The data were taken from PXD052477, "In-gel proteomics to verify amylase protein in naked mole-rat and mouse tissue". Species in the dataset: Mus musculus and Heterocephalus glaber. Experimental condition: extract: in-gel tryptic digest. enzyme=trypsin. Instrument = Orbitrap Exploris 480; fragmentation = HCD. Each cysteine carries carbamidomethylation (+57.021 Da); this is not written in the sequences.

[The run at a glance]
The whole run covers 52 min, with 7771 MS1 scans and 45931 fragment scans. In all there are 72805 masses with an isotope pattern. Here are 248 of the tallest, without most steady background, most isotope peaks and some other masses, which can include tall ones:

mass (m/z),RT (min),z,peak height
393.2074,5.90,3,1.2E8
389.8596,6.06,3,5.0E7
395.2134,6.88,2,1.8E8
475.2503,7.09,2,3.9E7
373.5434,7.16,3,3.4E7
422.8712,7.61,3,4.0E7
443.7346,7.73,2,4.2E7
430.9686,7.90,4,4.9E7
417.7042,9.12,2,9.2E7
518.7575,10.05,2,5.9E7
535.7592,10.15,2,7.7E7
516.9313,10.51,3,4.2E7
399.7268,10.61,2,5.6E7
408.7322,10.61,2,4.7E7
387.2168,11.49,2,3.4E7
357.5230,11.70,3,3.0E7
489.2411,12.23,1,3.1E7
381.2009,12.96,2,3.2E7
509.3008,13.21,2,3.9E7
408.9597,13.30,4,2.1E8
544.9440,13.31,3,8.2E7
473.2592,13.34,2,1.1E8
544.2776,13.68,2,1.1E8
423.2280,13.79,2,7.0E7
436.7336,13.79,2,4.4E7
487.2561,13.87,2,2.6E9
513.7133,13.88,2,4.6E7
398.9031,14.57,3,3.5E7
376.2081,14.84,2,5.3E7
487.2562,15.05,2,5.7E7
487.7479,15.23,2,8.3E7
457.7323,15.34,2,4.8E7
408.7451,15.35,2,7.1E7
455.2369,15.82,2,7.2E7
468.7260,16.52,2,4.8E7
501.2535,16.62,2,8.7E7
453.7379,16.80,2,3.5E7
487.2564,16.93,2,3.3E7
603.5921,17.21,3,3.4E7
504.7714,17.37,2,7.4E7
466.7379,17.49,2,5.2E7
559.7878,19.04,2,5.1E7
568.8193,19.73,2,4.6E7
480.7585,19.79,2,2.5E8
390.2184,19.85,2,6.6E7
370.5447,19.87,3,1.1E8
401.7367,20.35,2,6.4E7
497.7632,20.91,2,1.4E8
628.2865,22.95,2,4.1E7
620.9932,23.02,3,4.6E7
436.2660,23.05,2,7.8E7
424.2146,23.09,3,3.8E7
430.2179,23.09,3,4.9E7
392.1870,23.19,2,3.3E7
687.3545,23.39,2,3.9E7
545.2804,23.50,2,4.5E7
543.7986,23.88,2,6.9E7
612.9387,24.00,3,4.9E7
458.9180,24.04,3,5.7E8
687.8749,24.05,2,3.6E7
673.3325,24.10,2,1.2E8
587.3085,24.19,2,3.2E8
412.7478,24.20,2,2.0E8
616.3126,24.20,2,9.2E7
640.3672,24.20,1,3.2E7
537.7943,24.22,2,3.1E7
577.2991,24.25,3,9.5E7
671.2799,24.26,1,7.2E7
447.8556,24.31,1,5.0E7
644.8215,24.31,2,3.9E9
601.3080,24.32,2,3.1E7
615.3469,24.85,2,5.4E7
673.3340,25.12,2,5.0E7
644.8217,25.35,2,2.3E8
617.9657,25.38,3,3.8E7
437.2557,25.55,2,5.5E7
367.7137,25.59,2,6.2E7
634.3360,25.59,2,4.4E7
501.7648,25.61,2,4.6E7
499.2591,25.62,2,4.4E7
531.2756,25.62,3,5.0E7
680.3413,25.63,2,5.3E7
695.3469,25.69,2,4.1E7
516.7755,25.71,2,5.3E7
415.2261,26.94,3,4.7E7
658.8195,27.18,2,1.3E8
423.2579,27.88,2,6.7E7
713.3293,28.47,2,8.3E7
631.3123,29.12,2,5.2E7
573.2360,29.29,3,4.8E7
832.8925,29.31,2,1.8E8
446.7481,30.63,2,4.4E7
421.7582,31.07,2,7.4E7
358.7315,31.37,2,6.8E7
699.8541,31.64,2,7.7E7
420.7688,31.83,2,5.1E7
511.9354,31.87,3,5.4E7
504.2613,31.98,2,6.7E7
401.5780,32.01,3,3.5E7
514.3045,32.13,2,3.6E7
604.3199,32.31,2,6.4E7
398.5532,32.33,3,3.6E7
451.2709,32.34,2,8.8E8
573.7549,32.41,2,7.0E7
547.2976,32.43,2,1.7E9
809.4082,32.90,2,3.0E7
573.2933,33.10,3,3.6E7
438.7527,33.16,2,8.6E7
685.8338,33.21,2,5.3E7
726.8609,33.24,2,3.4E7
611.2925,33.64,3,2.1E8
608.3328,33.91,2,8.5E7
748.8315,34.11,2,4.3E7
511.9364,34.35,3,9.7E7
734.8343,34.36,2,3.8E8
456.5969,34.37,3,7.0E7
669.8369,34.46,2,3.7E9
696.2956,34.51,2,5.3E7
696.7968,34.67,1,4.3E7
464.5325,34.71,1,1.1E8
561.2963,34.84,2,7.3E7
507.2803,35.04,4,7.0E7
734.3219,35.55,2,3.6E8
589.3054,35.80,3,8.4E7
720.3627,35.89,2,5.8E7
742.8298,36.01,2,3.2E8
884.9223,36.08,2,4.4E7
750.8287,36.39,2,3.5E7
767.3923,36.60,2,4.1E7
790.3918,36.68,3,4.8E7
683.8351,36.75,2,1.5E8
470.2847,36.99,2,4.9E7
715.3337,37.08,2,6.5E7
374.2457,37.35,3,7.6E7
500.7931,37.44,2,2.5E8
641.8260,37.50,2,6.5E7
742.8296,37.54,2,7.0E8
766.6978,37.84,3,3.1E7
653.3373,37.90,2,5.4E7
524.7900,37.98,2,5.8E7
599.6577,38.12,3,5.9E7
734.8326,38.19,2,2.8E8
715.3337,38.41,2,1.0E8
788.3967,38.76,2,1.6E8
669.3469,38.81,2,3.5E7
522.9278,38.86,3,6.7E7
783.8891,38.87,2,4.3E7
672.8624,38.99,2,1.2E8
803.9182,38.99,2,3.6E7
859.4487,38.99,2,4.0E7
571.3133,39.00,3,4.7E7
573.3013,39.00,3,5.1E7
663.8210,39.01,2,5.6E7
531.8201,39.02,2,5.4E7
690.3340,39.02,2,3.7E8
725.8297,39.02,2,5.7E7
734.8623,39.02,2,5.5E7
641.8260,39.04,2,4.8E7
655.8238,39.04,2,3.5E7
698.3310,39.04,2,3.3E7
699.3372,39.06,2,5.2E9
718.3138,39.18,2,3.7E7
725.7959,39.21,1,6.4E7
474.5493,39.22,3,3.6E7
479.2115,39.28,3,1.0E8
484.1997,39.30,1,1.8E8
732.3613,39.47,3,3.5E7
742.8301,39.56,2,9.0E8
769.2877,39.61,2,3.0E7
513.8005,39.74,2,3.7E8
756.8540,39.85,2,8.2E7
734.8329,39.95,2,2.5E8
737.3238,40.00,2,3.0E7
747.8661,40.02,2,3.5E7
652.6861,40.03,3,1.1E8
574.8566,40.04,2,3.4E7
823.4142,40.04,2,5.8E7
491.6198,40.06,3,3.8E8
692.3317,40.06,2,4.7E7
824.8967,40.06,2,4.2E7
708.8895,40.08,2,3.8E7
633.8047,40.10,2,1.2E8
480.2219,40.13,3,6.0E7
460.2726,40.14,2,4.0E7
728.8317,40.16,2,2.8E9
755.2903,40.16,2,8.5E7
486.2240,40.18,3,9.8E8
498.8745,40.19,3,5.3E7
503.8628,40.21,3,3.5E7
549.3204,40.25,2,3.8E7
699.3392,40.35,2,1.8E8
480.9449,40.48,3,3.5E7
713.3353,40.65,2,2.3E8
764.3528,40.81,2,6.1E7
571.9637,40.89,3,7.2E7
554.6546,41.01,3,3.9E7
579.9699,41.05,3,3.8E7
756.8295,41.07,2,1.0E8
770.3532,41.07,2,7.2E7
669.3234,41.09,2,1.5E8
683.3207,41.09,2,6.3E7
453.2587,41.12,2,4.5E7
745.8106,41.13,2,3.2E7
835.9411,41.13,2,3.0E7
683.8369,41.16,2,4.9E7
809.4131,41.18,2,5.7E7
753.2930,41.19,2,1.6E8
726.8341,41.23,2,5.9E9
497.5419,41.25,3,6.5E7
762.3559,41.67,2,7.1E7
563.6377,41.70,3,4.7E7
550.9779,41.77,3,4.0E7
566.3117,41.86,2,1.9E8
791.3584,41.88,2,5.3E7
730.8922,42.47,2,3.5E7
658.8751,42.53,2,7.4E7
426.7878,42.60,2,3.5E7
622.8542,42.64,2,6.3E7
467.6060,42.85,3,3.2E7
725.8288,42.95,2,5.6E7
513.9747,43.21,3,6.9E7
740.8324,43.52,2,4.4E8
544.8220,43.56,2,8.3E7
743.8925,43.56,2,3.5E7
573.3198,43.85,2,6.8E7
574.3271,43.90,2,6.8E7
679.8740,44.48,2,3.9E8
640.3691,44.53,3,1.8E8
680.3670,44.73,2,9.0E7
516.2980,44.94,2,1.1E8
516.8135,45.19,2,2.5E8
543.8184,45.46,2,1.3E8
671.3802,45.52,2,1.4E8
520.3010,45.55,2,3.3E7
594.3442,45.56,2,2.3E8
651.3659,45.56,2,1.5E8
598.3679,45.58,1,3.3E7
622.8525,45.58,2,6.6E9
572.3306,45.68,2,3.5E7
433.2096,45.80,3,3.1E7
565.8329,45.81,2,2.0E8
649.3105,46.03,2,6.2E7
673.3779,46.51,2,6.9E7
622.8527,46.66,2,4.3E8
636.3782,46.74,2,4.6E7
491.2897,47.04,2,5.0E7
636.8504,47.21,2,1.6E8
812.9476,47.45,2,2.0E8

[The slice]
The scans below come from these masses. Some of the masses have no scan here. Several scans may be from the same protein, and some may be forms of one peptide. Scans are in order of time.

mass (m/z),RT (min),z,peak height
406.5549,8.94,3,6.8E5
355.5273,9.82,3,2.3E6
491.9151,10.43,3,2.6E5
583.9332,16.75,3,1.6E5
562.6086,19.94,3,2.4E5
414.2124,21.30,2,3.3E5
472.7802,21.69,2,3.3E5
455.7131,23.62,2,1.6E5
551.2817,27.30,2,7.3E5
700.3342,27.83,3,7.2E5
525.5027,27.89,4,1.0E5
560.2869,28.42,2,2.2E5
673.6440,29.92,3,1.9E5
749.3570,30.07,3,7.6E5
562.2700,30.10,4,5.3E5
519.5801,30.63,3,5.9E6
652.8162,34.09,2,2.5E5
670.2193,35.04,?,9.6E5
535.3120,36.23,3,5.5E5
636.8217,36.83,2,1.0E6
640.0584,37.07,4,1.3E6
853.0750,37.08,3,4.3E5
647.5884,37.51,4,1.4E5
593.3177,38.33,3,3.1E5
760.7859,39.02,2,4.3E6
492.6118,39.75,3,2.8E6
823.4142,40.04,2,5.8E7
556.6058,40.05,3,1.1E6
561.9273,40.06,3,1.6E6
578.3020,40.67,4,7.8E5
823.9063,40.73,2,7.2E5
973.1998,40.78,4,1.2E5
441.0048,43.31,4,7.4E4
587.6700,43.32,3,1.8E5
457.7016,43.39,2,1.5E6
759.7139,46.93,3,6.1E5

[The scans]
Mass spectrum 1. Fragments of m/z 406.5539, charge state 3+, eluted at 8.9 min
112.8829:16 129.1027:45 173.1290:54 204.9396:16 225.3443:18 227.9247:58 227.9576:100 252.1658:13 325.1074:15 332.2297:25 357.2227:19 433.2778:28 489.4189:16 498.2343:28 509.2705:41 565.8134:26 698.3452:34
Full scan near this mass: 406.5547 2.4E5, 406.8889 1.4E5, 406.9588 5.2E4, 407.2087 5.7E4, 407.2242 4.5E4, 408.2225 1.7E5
Top hit: SLRPEN(deam)STGKK [probable, 95%]
Source protein: Atypical kinase COQ8A, mitochondrial (GW7_08598, G5BL23, Heterocephalus glaber)
Peak annotations:
173.1290 → a2
129.1027 → y1-H2O
509.2705 → y9(2+)
698.3452 → b6
498.2343 → internal-RPEN(deam)
433.2778 → y4
565.8134 → y10(2+)
332.2297 → y3
357.2227 → b3

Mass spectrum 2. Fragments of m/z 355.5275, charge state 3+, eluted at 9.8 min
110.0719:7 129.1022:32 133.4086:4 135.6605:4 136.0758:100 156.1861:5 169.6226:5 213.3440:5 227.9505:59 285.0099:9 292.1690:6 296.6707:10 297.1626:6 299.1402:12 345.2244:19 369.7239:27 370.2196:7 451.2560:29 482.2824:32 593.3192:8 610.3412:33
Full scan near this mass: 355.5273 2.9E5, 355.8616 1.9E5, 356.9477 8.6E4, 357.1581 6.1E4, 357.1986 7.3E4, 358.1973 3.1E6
Top hit: YYKQHGIR [secure, 99%]
Source protein: Aconitate hydratase, mitochondrial (Aco2, A0A0A7HSG2, Heterocephalus glaber)
Peak annotations:
136.0758 → imm Y
610.3412 → y5
482.2824 → y4
451.2560 → y7(2+)
369.7239 → y6(2+)
345.2244 → y3
299.1402 → a2
593.3192 → y5-NH3
110.0719 → imm H
297.1626 → y5-NH3(2+)

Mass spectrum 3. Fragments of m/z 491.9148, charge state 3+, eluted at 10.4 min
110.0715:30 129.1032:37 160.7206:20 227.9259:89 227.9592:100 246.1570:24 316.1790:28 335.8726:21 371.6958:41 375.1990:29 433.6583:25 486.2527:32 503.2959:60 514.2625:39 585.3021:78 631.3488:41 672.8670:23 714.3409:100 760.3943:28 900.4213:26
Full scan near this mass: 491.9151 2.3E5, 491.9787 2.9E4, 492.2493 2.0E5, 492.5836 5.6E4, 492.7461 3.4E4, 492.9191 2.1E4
Top hit: REEVAEEGAKEAR [secure, 99%]
Source protein: Microtubule-associated protein 1A isoform X1 (Map1a, A0AAX6PWB8, Heterocephalus glaber)
Peak annotations:
714.3409 → b6
585.3021 → b5
503.2959 → y4
371.6958 → y7-H2O(2+)
631.3488 → y6
514.2625 → b4
375.1990 → y3
316.1790 → y6(2+)
760.3943 → y7
900.4213 → b8
246.1570 → y2

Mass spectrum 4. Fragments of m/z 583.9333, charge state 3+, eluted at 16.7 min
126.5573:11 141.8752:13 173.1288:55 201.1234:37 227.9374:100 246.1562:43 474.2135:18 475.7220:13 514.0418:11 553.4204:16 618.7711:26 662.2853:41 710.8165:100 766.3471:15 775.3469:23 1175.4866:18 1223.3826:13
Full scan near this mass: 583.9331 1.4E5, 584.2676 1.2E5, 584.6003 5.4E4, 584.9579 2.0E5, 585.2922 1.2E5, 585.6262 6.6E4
Top hit: SLEPSSGSCAARGEDAR [probable, 90%]
Source protein: Thioredoxin domain-containing protein 15 (Txndc15, G5BQ20, Heterocephalus glaber)
Peak annotations:
710.8165 → y14(2+)
173.1288 → a2
246.1562 → y2
662.2853 → y13(2+)
201.1234 → b2
618.7711 → y12(2+)
775.3469 → y15(2+)
474.2135 → y14(3+)

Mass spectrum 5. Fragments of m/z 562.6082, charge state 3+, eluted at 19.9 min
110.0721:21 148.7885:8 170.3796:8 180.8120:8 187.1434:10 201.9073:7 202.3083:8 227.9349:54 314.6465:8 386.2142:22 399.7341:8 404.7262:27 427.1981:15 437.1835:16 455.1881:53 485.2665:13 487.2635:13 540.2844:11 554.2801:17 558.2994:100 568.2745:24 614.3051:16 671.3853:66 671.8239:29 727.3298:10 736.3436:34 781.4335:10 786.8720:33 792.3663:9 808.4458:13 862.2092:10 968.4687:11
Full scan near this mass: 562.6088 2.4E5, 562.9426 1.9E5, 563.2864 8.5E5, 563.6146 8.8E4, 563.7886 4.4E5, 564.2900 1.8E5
Top hit: no reliable match

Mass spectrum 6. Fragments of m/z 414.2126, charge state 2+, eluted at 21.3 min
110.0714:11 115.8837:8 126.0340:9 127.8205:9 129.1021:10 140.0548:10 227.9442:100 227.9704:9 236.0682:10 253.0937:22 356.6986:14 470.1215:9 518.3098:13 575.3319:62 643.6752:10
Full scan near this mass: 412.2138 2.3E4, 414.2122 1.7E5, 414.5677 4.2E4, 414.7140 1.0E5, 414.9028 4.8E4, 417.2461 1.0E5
Top hit: DHGFPVR [secure, 98%]
Source protein: Sulfite oxidase, mitochondrial (Suox, Q8R086, Mus musculus)
Peak annotations:
575.3319 → y5
253.0937 → b2
356.6986 → y6(2+)
518.3098 → y4
110.0714 → imm H

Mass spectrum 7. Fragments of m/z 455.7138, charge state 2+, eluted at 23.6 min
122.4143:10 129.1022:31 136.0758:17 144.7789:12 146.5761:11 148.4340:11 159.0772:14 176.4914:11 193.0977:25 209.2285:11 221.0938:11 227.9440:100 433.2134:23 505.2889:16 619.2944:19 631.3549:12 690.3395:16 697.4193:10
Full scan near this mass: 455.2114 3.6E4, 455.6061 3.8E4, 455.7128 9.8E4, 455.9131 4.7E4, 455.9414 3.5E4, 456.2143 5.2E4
Top hit: GYAWSGGGR [probable, 85%]; alternatively something unlisted [outside chance, 15%]
Source protein: Sulfite oxidase, mitochondrial (Suox, Q8R086, Mus musculus)
Peak annotations:
193.0977 → a2
433.2134 → y5
619.2944 → y6
136.0758 → imm Y
690.3395 → y7
221.0938 → b2

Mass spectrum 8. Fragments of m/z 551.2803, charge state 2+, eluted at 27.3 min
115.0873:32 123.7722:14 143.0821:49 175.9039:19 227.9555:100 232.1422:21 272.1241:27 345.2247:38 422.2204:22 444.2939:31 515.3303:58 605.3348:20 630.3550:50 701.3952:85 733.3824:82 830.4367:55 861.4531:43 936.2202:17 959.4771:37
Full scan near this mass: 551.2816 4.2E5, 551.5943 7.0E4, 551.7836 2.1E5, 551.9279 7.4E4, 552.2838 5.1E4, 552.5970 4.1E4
Top hit: AAEEADAVLGR [secure, 99%]
Source protein: Thioredoxin domain-containing protein 15 (Txndc15, G5BQ20, Heterocephalus glaber)
Peak annotations:
701.3952 → y7
515.3303 → y5
830.4367 → y8
630.3550 → y6
143.0821 → b2
345.2247 → y3
959.4771 → y9
115.0873 → a2
444.2939 → y4
272.1241 → b3
232.1422 → y2

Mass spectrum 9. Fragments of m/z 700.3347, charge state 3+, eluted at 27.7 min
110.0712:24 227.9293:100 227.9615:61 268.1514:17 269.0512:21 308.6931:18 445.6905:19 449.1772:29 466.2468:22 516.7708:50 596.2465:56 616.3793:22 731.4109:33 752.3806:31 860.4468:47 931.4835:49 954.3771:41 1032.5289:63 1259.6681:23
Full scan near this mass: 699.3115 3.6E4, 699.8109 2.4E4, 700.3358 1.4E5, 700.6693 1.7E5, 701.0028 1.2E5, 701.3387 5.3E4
Top hit: HQDQSPM(ox)GGLTAEDIEKAR [probable, 95%]
Source protein: Atypical kinase COQ8A, mitochondrial (GW7_08598, G5BL23, Heterocephalus glaber)
Peak annotations:
1032.5289 → y9
596.2465 → b5
516.7708 → y9(2+)
931.4835 → y8
860.4468 → y7
954.3771 → b9
731.4109 → y6
752.3806 → y14(2+)
449.1772 → b8(2+)
110.0712 → imm H
1259.6681 → y12
616.3793 → y5
466.2468 → y8(2+)
308.6931 → y5(2+)

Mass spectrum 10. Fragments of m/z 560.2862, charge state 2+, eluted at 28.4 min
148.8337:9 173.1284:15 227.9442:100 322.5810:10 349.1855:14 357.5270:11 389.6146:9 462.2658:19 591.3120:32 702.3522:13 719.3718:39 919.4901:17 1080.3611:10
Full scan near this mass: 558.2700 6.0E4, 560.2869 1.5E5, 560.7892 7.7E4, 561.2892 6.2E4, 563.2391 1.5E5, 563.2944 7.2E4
Top hit: EASLQELSSR [secure, 99%]
Source protein: Thioredoxin domain-containing protein 15 (Txndc15, G5BQ20, Heterocephalus glaber)
Peak annotations:
719.3718 → y6
591.3120 → y5
462.2658 → y4
919.4901 → y8
349.1855 → y3
702.3522 → y6-NH3

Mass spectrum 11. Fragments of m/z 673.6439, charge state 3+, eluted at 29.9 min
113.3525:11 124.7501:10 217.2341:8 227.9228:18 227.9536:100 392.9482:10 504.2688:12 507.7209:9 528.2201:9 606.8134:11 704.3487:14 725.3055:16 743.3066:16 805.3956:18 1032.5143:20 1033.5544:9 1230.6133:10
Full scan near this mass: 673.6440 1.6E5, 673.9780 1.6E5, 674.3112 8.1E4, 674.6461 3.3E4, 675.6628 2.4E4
Top hit: FHQDQSPM(ox)GGLTAEDIEK [probable, 85%]; alternatively something unlisted [outside chance, 15%]
Source protein: Atypical kinase COQ8A, mitochondrial (GW7_08598, G5BL23, Heterocephalus glaber)
Peak annotations:
1032.5143 → y10
805.3956 → y7
743.3066 → b6
725.3055 → b6-H2O
704.3487 → y6
504.2688 → y4
528.2201 → b4

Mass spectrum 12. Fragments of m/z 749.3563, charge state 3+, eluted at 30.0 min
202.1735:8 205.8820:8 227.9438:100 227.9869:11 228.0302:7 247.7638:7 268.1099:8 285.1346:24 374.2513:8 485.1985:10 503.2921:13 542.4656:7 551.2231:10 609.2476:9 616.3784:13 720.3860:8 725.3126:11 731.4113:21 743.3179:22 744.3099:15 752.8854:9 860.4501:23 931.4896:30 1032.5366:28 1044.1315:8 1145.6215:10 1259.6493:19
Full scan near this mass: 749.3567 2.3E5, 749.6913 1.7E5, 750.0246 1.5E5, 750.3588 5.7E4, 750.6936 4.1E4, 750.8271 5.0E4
Compared with scan 9, this peptide measures about 147.06 Da heavier. The peaks in common include scan 9's y5, y6, y7, y8, y9 and y12. Shifted by that mass: scan 9's b5 to 743.3179 (b6 here).
Top hit: FHQDQSPM(ox)GGLTAEDIEKAR [probable, 95%]
Source protein: Atypical kinase COQ8A, mitochondrial (GW7_08598, G5BL23, Heterocephalus glaber)
Peak annotations:
931.4896 → y8
1032.5366 → y9
285.1346 → b2
860.4501 → y7
743.3179 → b6
731.4113 → y6
1259.6493 → y12
503.2921 → y4
616.3784 → y5
725.3126 → b6-H2O
551.2231 → b10(2+)
1145.6215 → y10
485.1985 → b8-H2O(2+)
374.2513 → y3

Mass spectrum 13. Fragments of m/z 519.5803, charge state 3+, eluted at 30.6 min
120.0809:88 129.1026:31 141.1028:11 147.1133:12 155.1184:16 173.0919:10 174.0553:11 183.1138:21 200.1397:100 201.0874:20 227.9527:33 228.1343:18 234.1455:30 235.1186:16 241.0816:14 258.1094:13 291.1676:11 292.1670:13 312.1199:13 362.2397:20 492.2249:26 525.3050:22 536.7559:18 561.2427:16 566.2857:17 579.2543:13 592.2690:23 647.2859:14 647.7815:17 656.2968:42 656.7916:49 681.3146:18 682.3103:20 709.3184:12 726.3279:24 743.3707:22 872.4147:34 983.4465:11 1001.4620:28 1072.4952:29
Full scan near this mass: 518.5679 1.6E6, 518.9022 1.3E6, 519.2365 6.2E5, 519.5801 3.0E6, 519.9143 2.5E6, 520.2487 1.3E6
Top hit: NLQEAEEW(diox)YKSK [probable, 90%]
Source protein: Vimentin (Vim, P20152, Mus musculus) (or a close relative)
Peak annotations:
200.1397 → a2
656.7916 → y10-NH3(2+)
656.2968 → y10-H2O(2+)
872.4147 → y6
129.1026 → y1-H2O
234.1455 → y2
1072.4952 → y8
1001.4620 → y7
492.2249 → y7-H2O(2+)
592.2690 → y9-H2O(2+)
525.3050 → y4
743.3707 → y5
201.0874 → internal-EA
362.2397 → y3
536.7559 → y8(2+)
228.1343 → b2
292.1670 → internal-YK
258.1094 → internal-QE
147.1133 → y1
983.4465 → y7-H2O
173.0919 → internal-EA-CO

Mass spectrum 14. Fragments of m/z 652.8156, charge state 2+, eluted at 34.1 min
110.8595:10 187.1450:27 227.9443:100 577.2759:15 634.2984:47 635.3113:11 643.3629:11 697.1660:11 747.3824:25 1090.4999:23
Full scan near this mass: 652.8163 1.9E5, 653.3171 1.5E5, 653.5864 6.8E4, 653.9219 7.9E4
Top hit: TLNNDLGPSW(diox)R [outside chance, 35%]; alternatively something unlisted [favoured, 65%]
Source protein: Atypical kinase COQ8A, mitochondrial (GW7_08598, G5BL23, Heterocephalus glaber), if the peptide is right
Peak annotations:
634.2984 → y5
187.1450 → a2
747.3824 → y6
1090.4999 → y9
577.2759 → y4

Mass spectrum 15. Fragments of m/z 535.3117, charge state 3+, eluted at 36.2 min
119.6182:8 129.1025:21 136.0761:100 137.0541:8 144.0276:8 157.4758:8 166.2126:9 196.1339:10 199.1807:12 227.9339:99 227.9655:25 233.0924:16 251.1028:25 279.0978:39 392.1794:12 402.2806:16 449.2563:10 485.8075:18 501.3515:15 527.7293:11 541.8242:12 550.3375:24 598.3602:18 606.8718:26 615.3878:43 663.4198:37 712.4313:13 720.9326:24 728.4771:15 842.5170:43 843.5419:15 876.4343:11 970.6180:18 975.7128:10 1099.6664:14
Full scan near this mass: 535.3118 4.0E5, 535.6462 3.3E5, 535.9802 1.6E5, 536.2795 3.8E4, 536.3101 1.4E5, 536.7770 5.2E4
Top hit: YDLLEKNINVVRK [secure, 99%]
Source protein: Aconitate hydratase, mitochondrial (Aco2, A0A0A7HSG2, Heterocephalus glaber)
Peak annotations:
136.0761 → imm Y
615.3878 → y5
842.5170 → y7
279.0978 → b2
663.4198 → y11(2+)
606.8718 → y10(2+)
251.1028 → a2
720.9326 → y12(2+)
550.3375 → y9(2+)
129.1025 → y1-H2O
598.3602 → y5-NH3
970.6180 → y8
485.8075 → y8(2+)
402.2806 → y3
501.3515 → y4
728.4771 → y6
1099.6664 → y9
392.1794 → b3
541.8242 → y9-NH3(2+)
876.4343 → b7

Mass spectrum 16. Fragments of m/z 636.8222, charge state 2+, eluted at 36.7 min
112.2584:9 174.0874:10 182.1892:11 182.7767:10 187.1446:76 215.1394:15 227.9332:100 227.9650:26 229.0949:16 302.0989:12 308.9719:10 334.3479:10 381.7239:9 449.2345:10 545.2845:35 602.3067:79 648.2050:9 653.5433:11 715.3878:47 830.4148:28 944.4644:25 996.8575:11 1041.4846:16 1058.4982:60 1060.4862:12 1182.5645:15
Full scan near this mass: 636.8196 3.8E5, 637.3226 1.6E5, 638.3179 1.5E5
Top hit: TLNNDLGPSWR [secure, 99%]
Source protein: Atypical kinase COQ8A, mitochondrial (GW7_08598, G5BL23, Heterocephalus glaber)
Peak annotations:
602.3067 → y5
187.1446 → a2
1058.4982 → y9
715.3878 → y6
545.2845 → y4
830.4148 → y7
944.4644 → y8
1041.4846 → y9-NH3
229.0949 → internal-NN
215.1394 → b2

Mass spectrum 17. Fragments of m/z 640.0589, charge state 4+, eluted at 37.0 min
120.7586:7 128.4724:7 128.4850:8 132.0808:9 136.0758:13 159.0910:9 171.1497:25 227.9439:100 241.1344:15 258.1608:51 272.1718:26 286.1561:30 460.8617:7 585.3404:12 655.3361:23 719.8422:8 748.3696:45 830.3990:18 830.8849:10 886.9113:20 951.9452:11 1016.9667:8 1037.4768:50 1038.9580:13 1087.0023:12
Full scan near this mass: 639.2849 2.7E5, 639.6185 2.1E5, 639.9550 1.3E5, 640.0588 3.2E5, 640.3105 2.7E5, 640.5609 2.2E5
Top hit: WVVVGDENYGEGSSREHAALEPR [probable, 90%]
Source protein: Aconitate hydratase, mitochondrial (Aco2, A0A0A7HSG2, Heterocephalus glaber)
Peak annotations:
258.1608 → a2
1037.4768 → y19(2+)
748.3696 → y14(2+)
286.1561 → b2
272.1718 → y2
655.3361 → y12(2+)
886.9113 → y16(2+)
136.0758 → imm Y
1087.0023 → y20(2+)
585.3404 → y5
159.0910 → imm W

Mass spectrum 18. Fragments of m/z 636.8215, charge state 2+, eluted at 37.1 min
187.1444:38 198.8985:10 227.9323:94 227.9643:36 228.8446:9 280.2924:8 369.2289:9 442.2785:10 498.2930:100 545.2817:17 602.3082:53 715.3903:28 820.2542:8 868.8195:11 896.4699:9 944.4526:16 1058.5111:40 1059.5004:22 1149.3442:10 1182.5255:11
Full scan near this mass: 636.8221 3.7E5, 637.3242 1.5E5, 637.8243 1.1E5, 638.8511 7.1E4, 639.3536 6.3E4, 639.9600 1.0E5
Same precursor as scan 16 and at about the same time. Recurring here: that scan's y4, y5, y6, y8 and y9.
Top hit: TLNNDLGPSWR [secure, 99%]
Source protein: Atypical kinase COQ8A, mitochondrial (GW7_08598, G5BL23, Heterocephalus glaber)
Peak annotations:
602.3082 → y5
1058.5111 → y9
187.1444 → a2
715.3903 → y6
545.2817 → y4
944.4526 → y8

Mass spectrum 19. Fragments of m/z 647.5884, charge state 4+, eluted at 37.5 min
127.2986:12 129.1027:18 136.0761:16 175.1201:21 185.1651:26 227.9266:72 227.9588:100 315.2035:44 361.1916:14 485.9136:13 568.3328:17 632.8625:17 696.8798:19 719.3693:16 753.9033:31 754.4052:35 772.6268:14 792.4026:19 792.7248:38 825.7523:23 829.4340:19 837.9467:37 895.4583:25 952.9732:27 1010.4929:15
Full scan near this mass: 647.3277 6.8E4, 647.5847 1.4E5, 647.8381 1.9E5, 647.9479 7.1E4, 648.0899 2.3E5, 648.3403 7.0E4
Top hit: IVYGHLDDPANQEIERGKTYLR [probable, 90%]
Source protein: Aconitate hydratase, mitochondrial (Aco2, A0A0A7HSG2, Heterocephalus glaber)
Peak annotations:
837.9467 → y14(2+)
754.4052 → y12(2+)+i
753.9033 → y12(2+)
952.9732 → y16(2+)
185.1651 → a2
895.4583 → y15(2+)
175.1201 → y1
696.8798 → y11(2+)
792.4026 → y20(3+)
829.4340 → y14-NH3(2+)
568.3328 → y9(2+)
632.8625 → y10(2+)
136.0761 → imm Y
1010.4929 → b9

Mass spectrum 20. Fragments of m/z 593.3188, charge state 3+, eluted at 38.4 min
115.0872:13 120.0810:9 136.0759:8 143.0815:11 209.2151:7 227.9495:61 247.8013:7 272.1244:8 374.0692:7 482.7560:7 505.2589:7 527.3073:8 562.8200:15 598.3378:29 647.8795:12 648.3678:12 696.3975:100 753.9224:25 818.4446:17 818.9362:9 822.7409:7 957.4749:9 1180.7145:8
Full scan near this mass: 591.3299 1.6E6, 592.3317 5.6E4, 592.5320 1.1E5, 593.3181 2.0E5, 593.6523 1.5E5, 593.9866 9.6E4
Top hit: AAEDPVAAAPRPFPVGGR [probable, 90%]
Source protein: Alpha-L-iduronidase isoform X1 (Idua, A0AAX6QYS2, Heterocephalus glaber)
Peak annotations:
696.3975 → y14(2+)
598.3378 → y12(2+)
753.9224 → y15(2+)
818.4446 → y16(2+)
562.8200 → y11(2+)
115.0872 → a2
647.8795 → y13(2+)
143.0815 → b2
120.0810 → imm F
272.1244 → b3
527.3073 → y10(2+)

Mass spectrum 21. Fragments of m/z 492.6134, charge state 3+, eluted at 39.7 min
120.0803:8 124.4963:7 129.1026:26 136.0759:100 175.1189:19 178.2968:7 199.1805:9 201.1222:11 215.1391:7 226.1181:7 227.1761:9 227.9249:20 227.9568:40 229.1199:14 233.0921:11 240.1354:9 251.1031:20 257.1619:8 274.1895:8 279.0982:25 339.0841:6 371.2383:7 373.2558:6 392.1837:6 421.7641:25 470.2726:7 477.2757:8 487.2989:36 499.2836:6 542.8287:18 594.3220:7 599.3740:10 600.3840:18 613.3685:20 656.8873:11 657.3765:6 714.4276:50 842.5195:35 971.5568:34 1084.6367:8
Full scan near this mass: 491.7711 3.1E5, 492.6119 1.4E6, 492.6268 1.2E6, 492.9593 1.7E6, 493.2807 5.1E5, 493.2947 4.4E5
Compared with scan 15, this peptide measures about 128.09 Da lighter. Recurring here: scan 15's b2 and b3. Moved by the same mass: scan 15's y3 to 274.1895 (y2 here), y4 to 373.2558 (y3 here), y5 to 487.2989 (y4 here), y6 to 600.3840 (y5 here), y7 to 714.4276 (y6 here).
Top hit: YDLLEKNINVVR [secure, 99%]
Source protein: Aconitate hydratase, mitochondrial (Aco2, A0A0A7HSG2, Heterocephalus glaber)
Peak annotations:
136.0759 → imm Y
714.4276 → y6
487.2989 → y4
842.5195 → y7
971.5568 → y8
279.0982 → b2
421.7641 → y7(2+)
251.1031 → a2
175.1189 → y1
542.8287 → y9(2+)
600.3840 → y5
229.1199 → internal-DL
656.8873 → y11(2+)
201.1222 → internal-DL-CO
599.3740 → y10(2+)
227.1761 → internal-LL
199.1805 → internal-LL-CO
257.1619 → y2-NH3
477.2757 → y8-H2O(2+)
274.1895 → y2
1084.6367 → y9
470.2726 → y4-NH3
373.2558 → y3
392.1837 → b3

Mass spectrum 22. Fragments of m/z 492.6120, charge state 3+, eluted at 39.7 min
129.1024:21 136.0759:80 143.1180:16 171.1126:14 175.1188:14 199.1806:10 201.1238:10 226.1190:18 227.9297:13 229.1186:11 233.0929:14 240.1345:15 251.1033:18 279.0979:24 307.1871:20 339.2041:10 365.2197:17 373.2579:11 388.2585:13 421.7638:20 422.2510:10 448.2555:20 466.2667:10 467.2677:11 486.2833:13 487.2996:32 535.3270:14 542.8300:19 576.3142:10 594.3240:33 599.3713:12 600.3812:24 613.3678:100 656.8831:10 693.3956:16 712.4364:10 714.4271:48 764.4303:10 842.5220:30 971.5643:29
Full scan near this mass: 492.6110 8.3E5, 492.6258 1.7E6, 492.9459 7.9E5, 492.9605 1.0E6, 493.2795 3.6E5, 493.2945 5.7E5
The same precursor as scan 21 and at about the same time. Recurring here: that scan's y5, y6, y7, y7(2+), y8, y9(2+), y10(2+) and y11(2+).
Top hit: YDLLEKNINVVR [secure, 99%]
Source protein: Aconitate hydratase, mitochondrial (Aco2, A0A0A7HSG2, Heterocephalus glaber)
Peak annotations:
136.0759 → imm Y
714.4271 → y6
487.2996 → y4
842.5220 → y7
971.5643 → y8
279.0979 → b2
600.3812 → y5
421.7638 → y7(2+)
542.8300 → y9(2+)
251.1033 → a2
175.1188 → y1
486.2833 → y8(2+)
599.3713 → y10(2+)
373.2579 → y3
229.1186 → internal-DL
201.1238 → internal-DL-CO
656.8831 → y11(2+)
Probably co-isolated: VAPPGLTQVPQIQK (3+, m/z 492.63): b2 171.1126, b4 365.2197, y3 388.2585, b6 535.3270, y5 613.3678, y6 712.4364, b8 764.4303

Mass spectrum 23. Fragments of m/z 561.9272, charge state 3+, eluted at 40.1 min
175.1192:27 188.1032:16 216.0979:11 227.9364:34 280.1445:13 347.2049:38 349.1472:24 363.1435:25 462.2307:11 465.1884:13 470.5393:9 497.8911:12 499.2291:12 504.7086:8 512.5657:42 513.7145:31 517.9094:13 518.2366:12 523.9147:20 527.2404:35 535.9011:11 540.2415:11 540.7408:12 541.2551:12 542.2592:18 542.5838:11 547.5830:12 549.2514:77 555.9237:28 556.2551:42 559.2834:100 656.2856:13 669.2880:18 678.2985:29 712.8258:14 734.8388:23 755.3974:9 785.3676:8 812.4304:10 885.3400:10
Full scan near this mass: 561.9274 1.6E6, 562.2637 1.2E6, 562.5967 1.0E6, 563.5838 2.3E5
Top hit: NTLTQEFGPVPDTAR with a calcium ion in place of two protons (+37.947 Da) (unlocalised) [probable, 90%]
Source protein: Aconitate hydratase, mitochondrial (Aco2, A0A0A7HSG2, Heterocephalus glaber)
Peak annotations:
559.2834 → y5
556.2551 → precursor-NH3(3+)
347.2049 → y3
678.2985 → y12(2+)
555.9237 → precursor-H2O(3+)
175.1192 → y1
734.8388 → y13(2+)
523.9147 → y14(3+)
669.2880 → y12-H2O(2+)
542.2592 → y5-NH3
188.1032 → a2
280.1445 → y5(2+)
541.2551 → b5-NH3
216.0979 → b2
462.2307 → y4
812.4304 → y8
755.3974 → y7
785.3676 → y14(2+)

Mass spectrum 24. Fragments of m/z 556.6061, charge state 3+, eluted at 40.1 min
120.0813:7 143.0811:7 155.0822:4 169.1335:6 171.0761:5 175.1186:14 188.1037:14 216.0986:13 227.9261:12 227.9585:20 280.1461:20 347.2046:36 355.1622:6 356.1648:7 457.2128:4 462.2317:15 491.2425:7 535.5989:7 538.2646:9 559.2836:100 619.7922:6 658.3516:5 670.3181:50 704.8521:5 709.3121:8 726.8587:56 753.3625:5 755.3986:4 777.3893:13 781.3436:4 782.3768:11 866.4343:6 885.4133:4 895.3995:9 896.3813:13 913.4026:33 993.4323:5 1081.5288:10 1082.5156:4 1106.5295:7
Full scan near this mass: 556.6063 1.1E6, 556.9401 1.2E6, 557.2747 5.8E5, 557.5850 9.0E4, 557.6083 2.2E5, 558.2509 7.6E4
Relative to scan 23, this peptide measures about 15.96 Da lighter. Shared peaks include scan 23's b2, y1, y3, y4, y5, y5(2+) and y7. Shifted by that mass, divided by the ion's charge: scan 23's y12(2+) to 670.3181, y13(2+) to 726.8587, y14(2+) to 777.3893.
Top hit: NTLTQEFGPVPDTAR plus a sodium ion in place of a proton (+21.982 Da), site not determined [probable, 90%]
Source protein: Aconitate hydratase, mitochondrial (Aco2, A0A0A7HSG2, Heterocephalus glaber)
Peak annotations:
559.2836 → y5
726.8587 → y13(2+)
670.3181 → y12(2+)
347.2046 → y3
913.4026 → b8
280.1461 → y5(2+)
462.2317 → y4
175.1186 → y1
188.1037 → a2
777.3893 → y14(2+)
896.3813 → b8-NH3
216.0986 → b2
895.3995 → b8-H2O
709.3121 → b6
120.0813 → imm F
619.7922 → y11(2+)
993.4323 → b9-NH3
658.3516 → y6
885.4133 → a8
155.0822 → internal-GP
755.3986 → y7

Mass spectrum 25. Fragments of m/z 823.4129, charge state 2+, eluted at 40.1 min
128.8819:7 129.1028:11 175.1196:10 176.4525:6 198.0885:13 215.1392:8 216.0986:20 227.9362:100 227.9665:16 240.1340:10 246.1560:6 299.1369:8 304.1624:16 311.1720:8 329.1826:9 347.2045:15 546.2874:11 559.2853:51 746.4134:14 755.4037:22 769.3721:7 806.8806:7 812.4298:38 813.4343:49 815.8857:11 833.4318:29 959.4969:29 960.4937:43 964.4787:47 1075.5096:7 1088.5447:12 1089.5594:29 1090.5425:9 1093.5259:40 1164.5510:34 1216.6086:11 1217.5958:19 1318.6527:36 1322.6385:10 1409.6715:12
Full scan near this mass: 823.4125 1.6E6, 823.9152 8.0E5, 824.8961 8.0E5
Relative to scan 24, the neutral mass is about 21.99 Da lighter. The peaks in common include scan 24's b2, y1, y3, y5 and y7.
Top hit: NTLTQEFGPVPDTAR [secure, 99%]
Source protein: Aconitate hydratase, mitochondrial (Aco2, A0A0A7HSG2, Heterocephalus glaber)
Peak annotations:
559.2853 → y5
812.4298 → y8
959.4969 → y9
755.4037 → y7
216.0986 → b2
347.2045 → y3
198.0885 → b2-H2O
1088.5447 → y10
1216.6086 → y11
175.1196 → y1
329.1826 → b3
311.1720 → b3-H2O
246.1560 → y2

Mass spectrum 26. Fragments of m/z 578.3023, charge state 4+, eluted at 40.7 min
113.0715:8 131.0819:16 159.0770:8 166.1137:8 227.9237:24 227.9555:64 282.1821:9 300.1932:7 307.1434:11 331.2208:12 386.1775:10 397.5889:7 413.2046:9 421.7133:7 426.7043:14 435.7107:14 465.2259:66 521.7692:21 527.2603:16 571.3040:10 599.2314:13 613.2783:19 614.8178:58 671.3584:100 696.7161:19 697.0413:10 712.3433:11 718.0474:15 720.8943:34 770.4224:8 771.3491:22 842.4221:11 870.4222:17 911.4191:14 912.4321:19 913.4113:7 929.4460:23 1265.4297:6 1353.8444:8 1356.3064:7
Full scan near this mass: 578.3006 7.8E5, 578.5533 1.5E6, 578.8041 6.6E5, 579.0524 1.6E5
Top hit: GTPRDPM(ox)VVLSVIPGEAEDRR [secure, 99%]
Source protein: Thioredoxin domain-containing protein 15 (Txndc15, G5BQ20, Heterocephalus glaber)
Peak annotations:
671.3584 → y12(2+)
465.2259 → y8(2+)
614.8178 → y11(2+)
720.8943 → y13(2+)
929.4460 → y8
771.3491 → b7
521.7692 → y9(2+)
912.4321 → y8-NH3
613.2783 → internal-PRDPM(ox)
870.4222 → b8
131.0819 → a2
527.2603 → b5
718.0474 → y19(3+)
435.7107 → b8(2+)
426.7043 → b8-H2O(2+)
599.2314 → internal-PGEAED
331.2208 → y2
842.4221 → a8
712.3433 → internal-PRDPM(ox)V
571.3040 → y10(2+)
386.1775 → b7(2+)
282.1821 → internal-VLS-H2O
166.1137 → y2(2+)
159.0770 → b2
770.4224 → y14(2+)
300.1932 → internal-VLS

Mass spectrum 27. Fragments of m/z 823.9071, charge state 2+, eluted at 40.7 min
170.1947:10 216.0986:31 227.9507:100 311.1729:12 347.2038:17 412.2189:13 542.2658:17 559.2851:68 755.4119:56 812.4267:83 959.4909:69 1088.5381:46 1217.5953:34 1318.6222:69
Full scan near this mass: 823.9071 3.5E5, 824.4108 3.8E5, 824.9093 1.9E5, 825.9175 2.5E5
Against scan 25, this peptide measures about 0.99 Da heavier. Recurring here: that scan's b2, y3, y5, y7, y8 and y9. Shifted by that mass: scan 25's y11 to 1217.5953.
Top hit: NTLTQ(deam)EFGPVPDTAR [secure, 99%]
Source protein: Aconitate hydratase, mitochondrial (Aco2, A0A0A7HSG2, Heterocephalus glaber)
Peak annotations:
812.4267 → y8
959.4909 → y9
1318.6222 → y12
559.2851 → y5
755.4119 → y7
1088.5381 → b10
1217.5953 → y11
216.0986 → b2
347.2038 → y3
542.2658 → y5-NH3
412.2189 → b4-H2O
311.1729 → b3-H2O

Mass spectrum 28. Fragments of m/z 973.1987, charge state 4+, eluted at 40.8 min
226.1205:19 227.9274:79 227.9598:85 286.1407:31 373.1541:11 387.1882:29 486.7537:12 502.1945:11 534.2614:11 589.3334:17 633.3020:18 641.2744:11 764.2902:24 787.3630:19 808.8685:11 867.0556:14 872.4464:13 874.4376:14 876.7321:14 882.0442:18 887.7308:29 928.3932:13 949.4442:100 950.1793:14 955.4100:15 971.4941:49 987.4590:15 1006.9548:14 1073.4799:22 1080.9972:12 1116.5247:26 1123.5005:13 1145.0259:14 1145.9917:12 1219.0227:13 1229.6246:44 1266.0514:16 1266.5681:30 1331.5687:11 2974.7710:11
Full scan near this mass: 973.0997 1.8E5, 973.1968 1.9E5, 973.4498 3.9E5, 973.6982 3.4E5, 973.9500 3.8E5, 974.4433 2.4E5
Top hit: FKLEAPDADELPQM(ox)EFDPGQDTYQHPPKDSSGQR [probable, 90%]
Source protein: Aconitate hydratase, mitochondrial (Aco2, A0A0A7HSG2, Heterocephalus glaber)
Peak annotations:
949.4442 → y17(2+)
971.4941 → y9
1229.6246 → b11
887.7308 → y23(3+)
1116.5247 → b10
764.2902 → internal-PQM(ox)EFD
633.3020 → y17(3+)
589.3334 → b5
987.4590 → b9
1145.0259 → y20(2+)
874.4376 → y8
1006.9548 → y18(2+)
872.4464 → b8
534.2614 → y5
502.1945 → internal-PQM(ox)E
641.2744 → internal-PDADEL
373.1541 → internal-PQM(ox)

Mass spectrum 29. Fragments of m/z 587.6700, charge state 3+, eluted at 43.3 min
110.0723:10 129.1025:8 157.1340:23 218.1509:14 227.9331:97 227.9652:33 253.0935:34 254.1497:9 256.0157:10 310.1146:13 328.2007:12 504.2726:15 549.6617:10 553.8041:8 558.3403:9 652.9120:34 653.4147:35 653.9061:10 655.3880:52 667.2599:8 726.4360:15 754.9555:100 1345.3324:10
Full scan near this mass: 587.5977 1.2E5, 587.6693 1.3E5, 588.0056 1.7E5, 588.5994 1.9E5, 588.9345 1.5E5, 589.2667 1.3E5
Top hit: DHGFPVRVVVPGVVGAR [probable, 90%]
Source protein: Sulfite oxidase, mitochondrial (Suox, Q8R086, Mus musculus)
Peak annotations:
754.9555 → y15(2+)
655.3880 → y7
653.4147 → y13(2+)+i
253.0935 → b2
652.9120 → y13(2+)
726.4360 → y14(2+)
504.2726 → b9(2+)
310.1146 → b3
328.2007 → y7(2+)
110.0723 → imm H
254.1497 → internal-VPG
558.3403 → y6
553.8041 → b10(2+)

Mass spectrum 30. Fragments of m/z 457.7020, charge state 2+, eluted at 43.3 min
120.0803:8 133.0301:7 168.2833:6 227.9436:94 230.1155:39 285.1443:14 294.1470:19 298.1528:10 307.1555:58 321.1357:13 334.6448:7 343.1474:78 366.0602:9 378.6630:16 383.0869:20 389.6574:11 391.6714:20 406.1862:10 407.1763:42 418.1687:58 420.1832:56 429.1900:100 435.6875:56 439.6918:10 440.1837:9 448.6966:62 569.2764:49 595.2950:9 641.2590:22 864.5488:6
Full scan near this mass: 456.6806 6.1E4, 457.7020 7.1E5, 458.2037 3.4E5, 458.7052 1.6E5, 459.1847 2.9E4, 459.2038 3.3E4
Top hit: no reliable match

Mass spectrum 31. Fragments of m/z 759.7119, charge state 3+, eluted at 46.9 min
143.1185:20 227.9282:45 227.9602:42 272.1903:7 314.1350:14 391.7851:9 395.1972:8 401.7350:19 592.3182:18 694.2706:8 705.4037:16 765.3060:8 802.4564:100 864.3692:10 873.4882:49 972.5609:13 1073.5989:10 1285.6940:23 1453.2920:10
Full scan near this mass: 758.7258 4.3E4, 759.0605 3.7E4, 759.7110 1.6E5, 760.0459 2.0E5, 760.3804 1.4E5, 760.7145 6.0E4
Top hit: AVDDSYNVQPDTVAPIW(kyn)NLR [outside chance, 35%]; alternatively something unlisted [favoured, 65%]
Source protein: Sulfite oxidase, mitochondrial (Suox, Q8R086, Mus musculus), if the peptide is right
Peak annotations:
802.4564 → y6
873.4882 → y7
1285.6940 → y11
143.1185 → a2
401.7350 → y6(2+)
592.3182 → y4
705.4037 → y5
314.1350 → internal-PDT
972.5609 → y8
1073.5989 → y9
864.3692 → b8
765.3060 → b7

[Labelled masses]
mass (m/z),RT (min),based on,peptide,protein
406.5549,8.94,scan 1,SLRPEN(deam)STGKK,"Atypical kinase COQ8A, mitochondrial (G5BL23)"
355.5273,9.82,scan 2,YYKQHGIR,Aco2
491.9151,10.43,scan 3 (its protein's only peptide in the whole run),REEVAEEGAKEAR,Map1a (rests on one peptide)
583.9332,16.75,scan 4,SLEPSSGSCAARGEDAR,Txndc15
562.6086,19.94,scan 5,unknown,-
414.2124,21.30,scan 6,DHGFPVR,Suox
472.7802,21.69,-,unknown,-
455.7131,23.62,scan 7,GYAWSGGGR,Suox
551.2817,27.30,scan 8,AAEEADAVLGR,Txndc15
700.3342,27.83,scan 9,HQDQSPM(ox)GGLTAEDIEKAR,"Atypical kinase COQ8A, mitochondrial (G5BL23)"
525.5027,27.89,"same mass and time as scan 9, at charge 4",HQDQSPM(ox)GGLTAEDIEKAR,"Atypical kinase COQ8A, mitochondrial (G5BL23)"
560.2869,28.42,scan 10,EASLQELSSR,Txndc15
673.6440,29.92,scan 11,FHQDQSPM(ox)GGLTAEDIEK,"Atypical kinase COQ8A, mitochondrial (G5BL23)"
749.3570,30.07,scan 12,FHQDQSPM(ox)GGLTAEDIEKAR,"Atypical kinase COQ8A, mitochondrial (G5BL23)"
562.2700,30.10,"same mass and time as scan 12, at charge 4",FHQDQSPM(ox)GGLTAEDIEKAR,"Atypical kinase COQ8A, mitochondrial (G5BL23)"
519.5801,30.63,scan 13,NLQEAEEW(diox)YKSK,Vim (or a close relative)
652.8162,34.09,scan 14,TLNNDLGPSW(diox)R (only a guess),"Atypical kinase COQ8A, mitochondrial (G5BL23), if the peptide is right"
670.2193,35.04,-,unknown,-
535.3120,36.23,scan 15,YDLLEKNINVVRK,Aco2
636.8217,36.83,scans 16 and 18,TLNNDLGPSWR,"Atypical kinase COQ8A, mitochondrial (G5BL23)"
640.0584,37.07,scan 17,WVVVGDENYGEGSSREHAALEPR,Aco2
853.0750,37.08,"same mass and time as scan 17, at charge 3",WVVVGDENYGEGSSREHAALEPR,Aco2
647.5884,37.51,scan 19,IVYGHLDDPANQEIERGKTYLR,Aco2
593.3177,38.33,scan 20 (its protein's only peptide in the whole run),AAEDPVAAAPRPFPVGGR,Idua (rests on one peptide)
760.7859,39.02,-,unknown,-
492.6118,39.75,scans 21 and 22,YDLLEKNINVVR,Aco2
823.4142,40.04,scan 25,NTLTQEFGPVPDTAR,Aco2
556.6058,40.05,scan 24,NTLTQEFGPVPDTAR + a sodium ion in place of a proton (+21.982 Da) (site open),Aco2
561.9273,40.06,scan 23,NTLTQEFGPVPDTAR with a calcium ion in place of two protons (+37.947 Da) (unlocalised),Aco2
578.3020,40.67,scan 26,GTPRDPM(ox)VVLSVIPGEAEDRR,Txndc15
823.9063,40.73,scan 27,NTLTQ(deam)EFGPVPDTAR,Aco2
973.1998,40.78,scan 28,FKLEAPDADELPQM(ox)EFDPGQDTYQHPPKDSSGQR,Aco2
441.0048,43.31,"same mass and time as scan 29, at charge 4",DHGFPVRVVVPGVVGAR,Suox
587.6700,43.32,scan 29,DHGFPVRVVVPGVVGAR,Suox
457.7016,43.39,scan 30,unknown,-
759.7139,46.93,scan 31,AVDDSYNVQPDTVAPIW(kyn)NLR (only a guess),"Suox, if the peptide is right"

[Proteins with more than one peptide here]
- Scans 1, 9, 11, 12, 16 and 18: 5 peptides of Atypical kinase COQ8A, mitochondrial (GW7_08598, G5BL23, Heterocephalus glaber). These scans cover residues 207-226, 280-290 and 359-369 of its 692 residues. Scan 14 may belong here too.
- Scans 2, 15, 17, 19, 21, 22, 23, 24, 25, 27 and 28: 7 peptides of Aconitate hydratase, mitochondrial (Aco2, A0A0A7HSG2, Heterocephalus glaber). These scans cover residues 45-57, 69-90, 522-555 and 634-679 of its 780 residues.
- Scans 4, 8, 10 and 26: 4 peptides of Thioredoxin domain-containing protein 15 (Txndc15, G5BQ20, Heterocephalus glaber). These scans cover residues 50-59 and 63-111 of its 348 residues.
- Scans 6, 7 and 29: 3 peptides of Sulfite oxidase, mitochondrial (Suox, Q8R086, Mus musculus). These scans cover residues 361-377 and 448-456 of its 546 residues. Scan 31 may belong here too.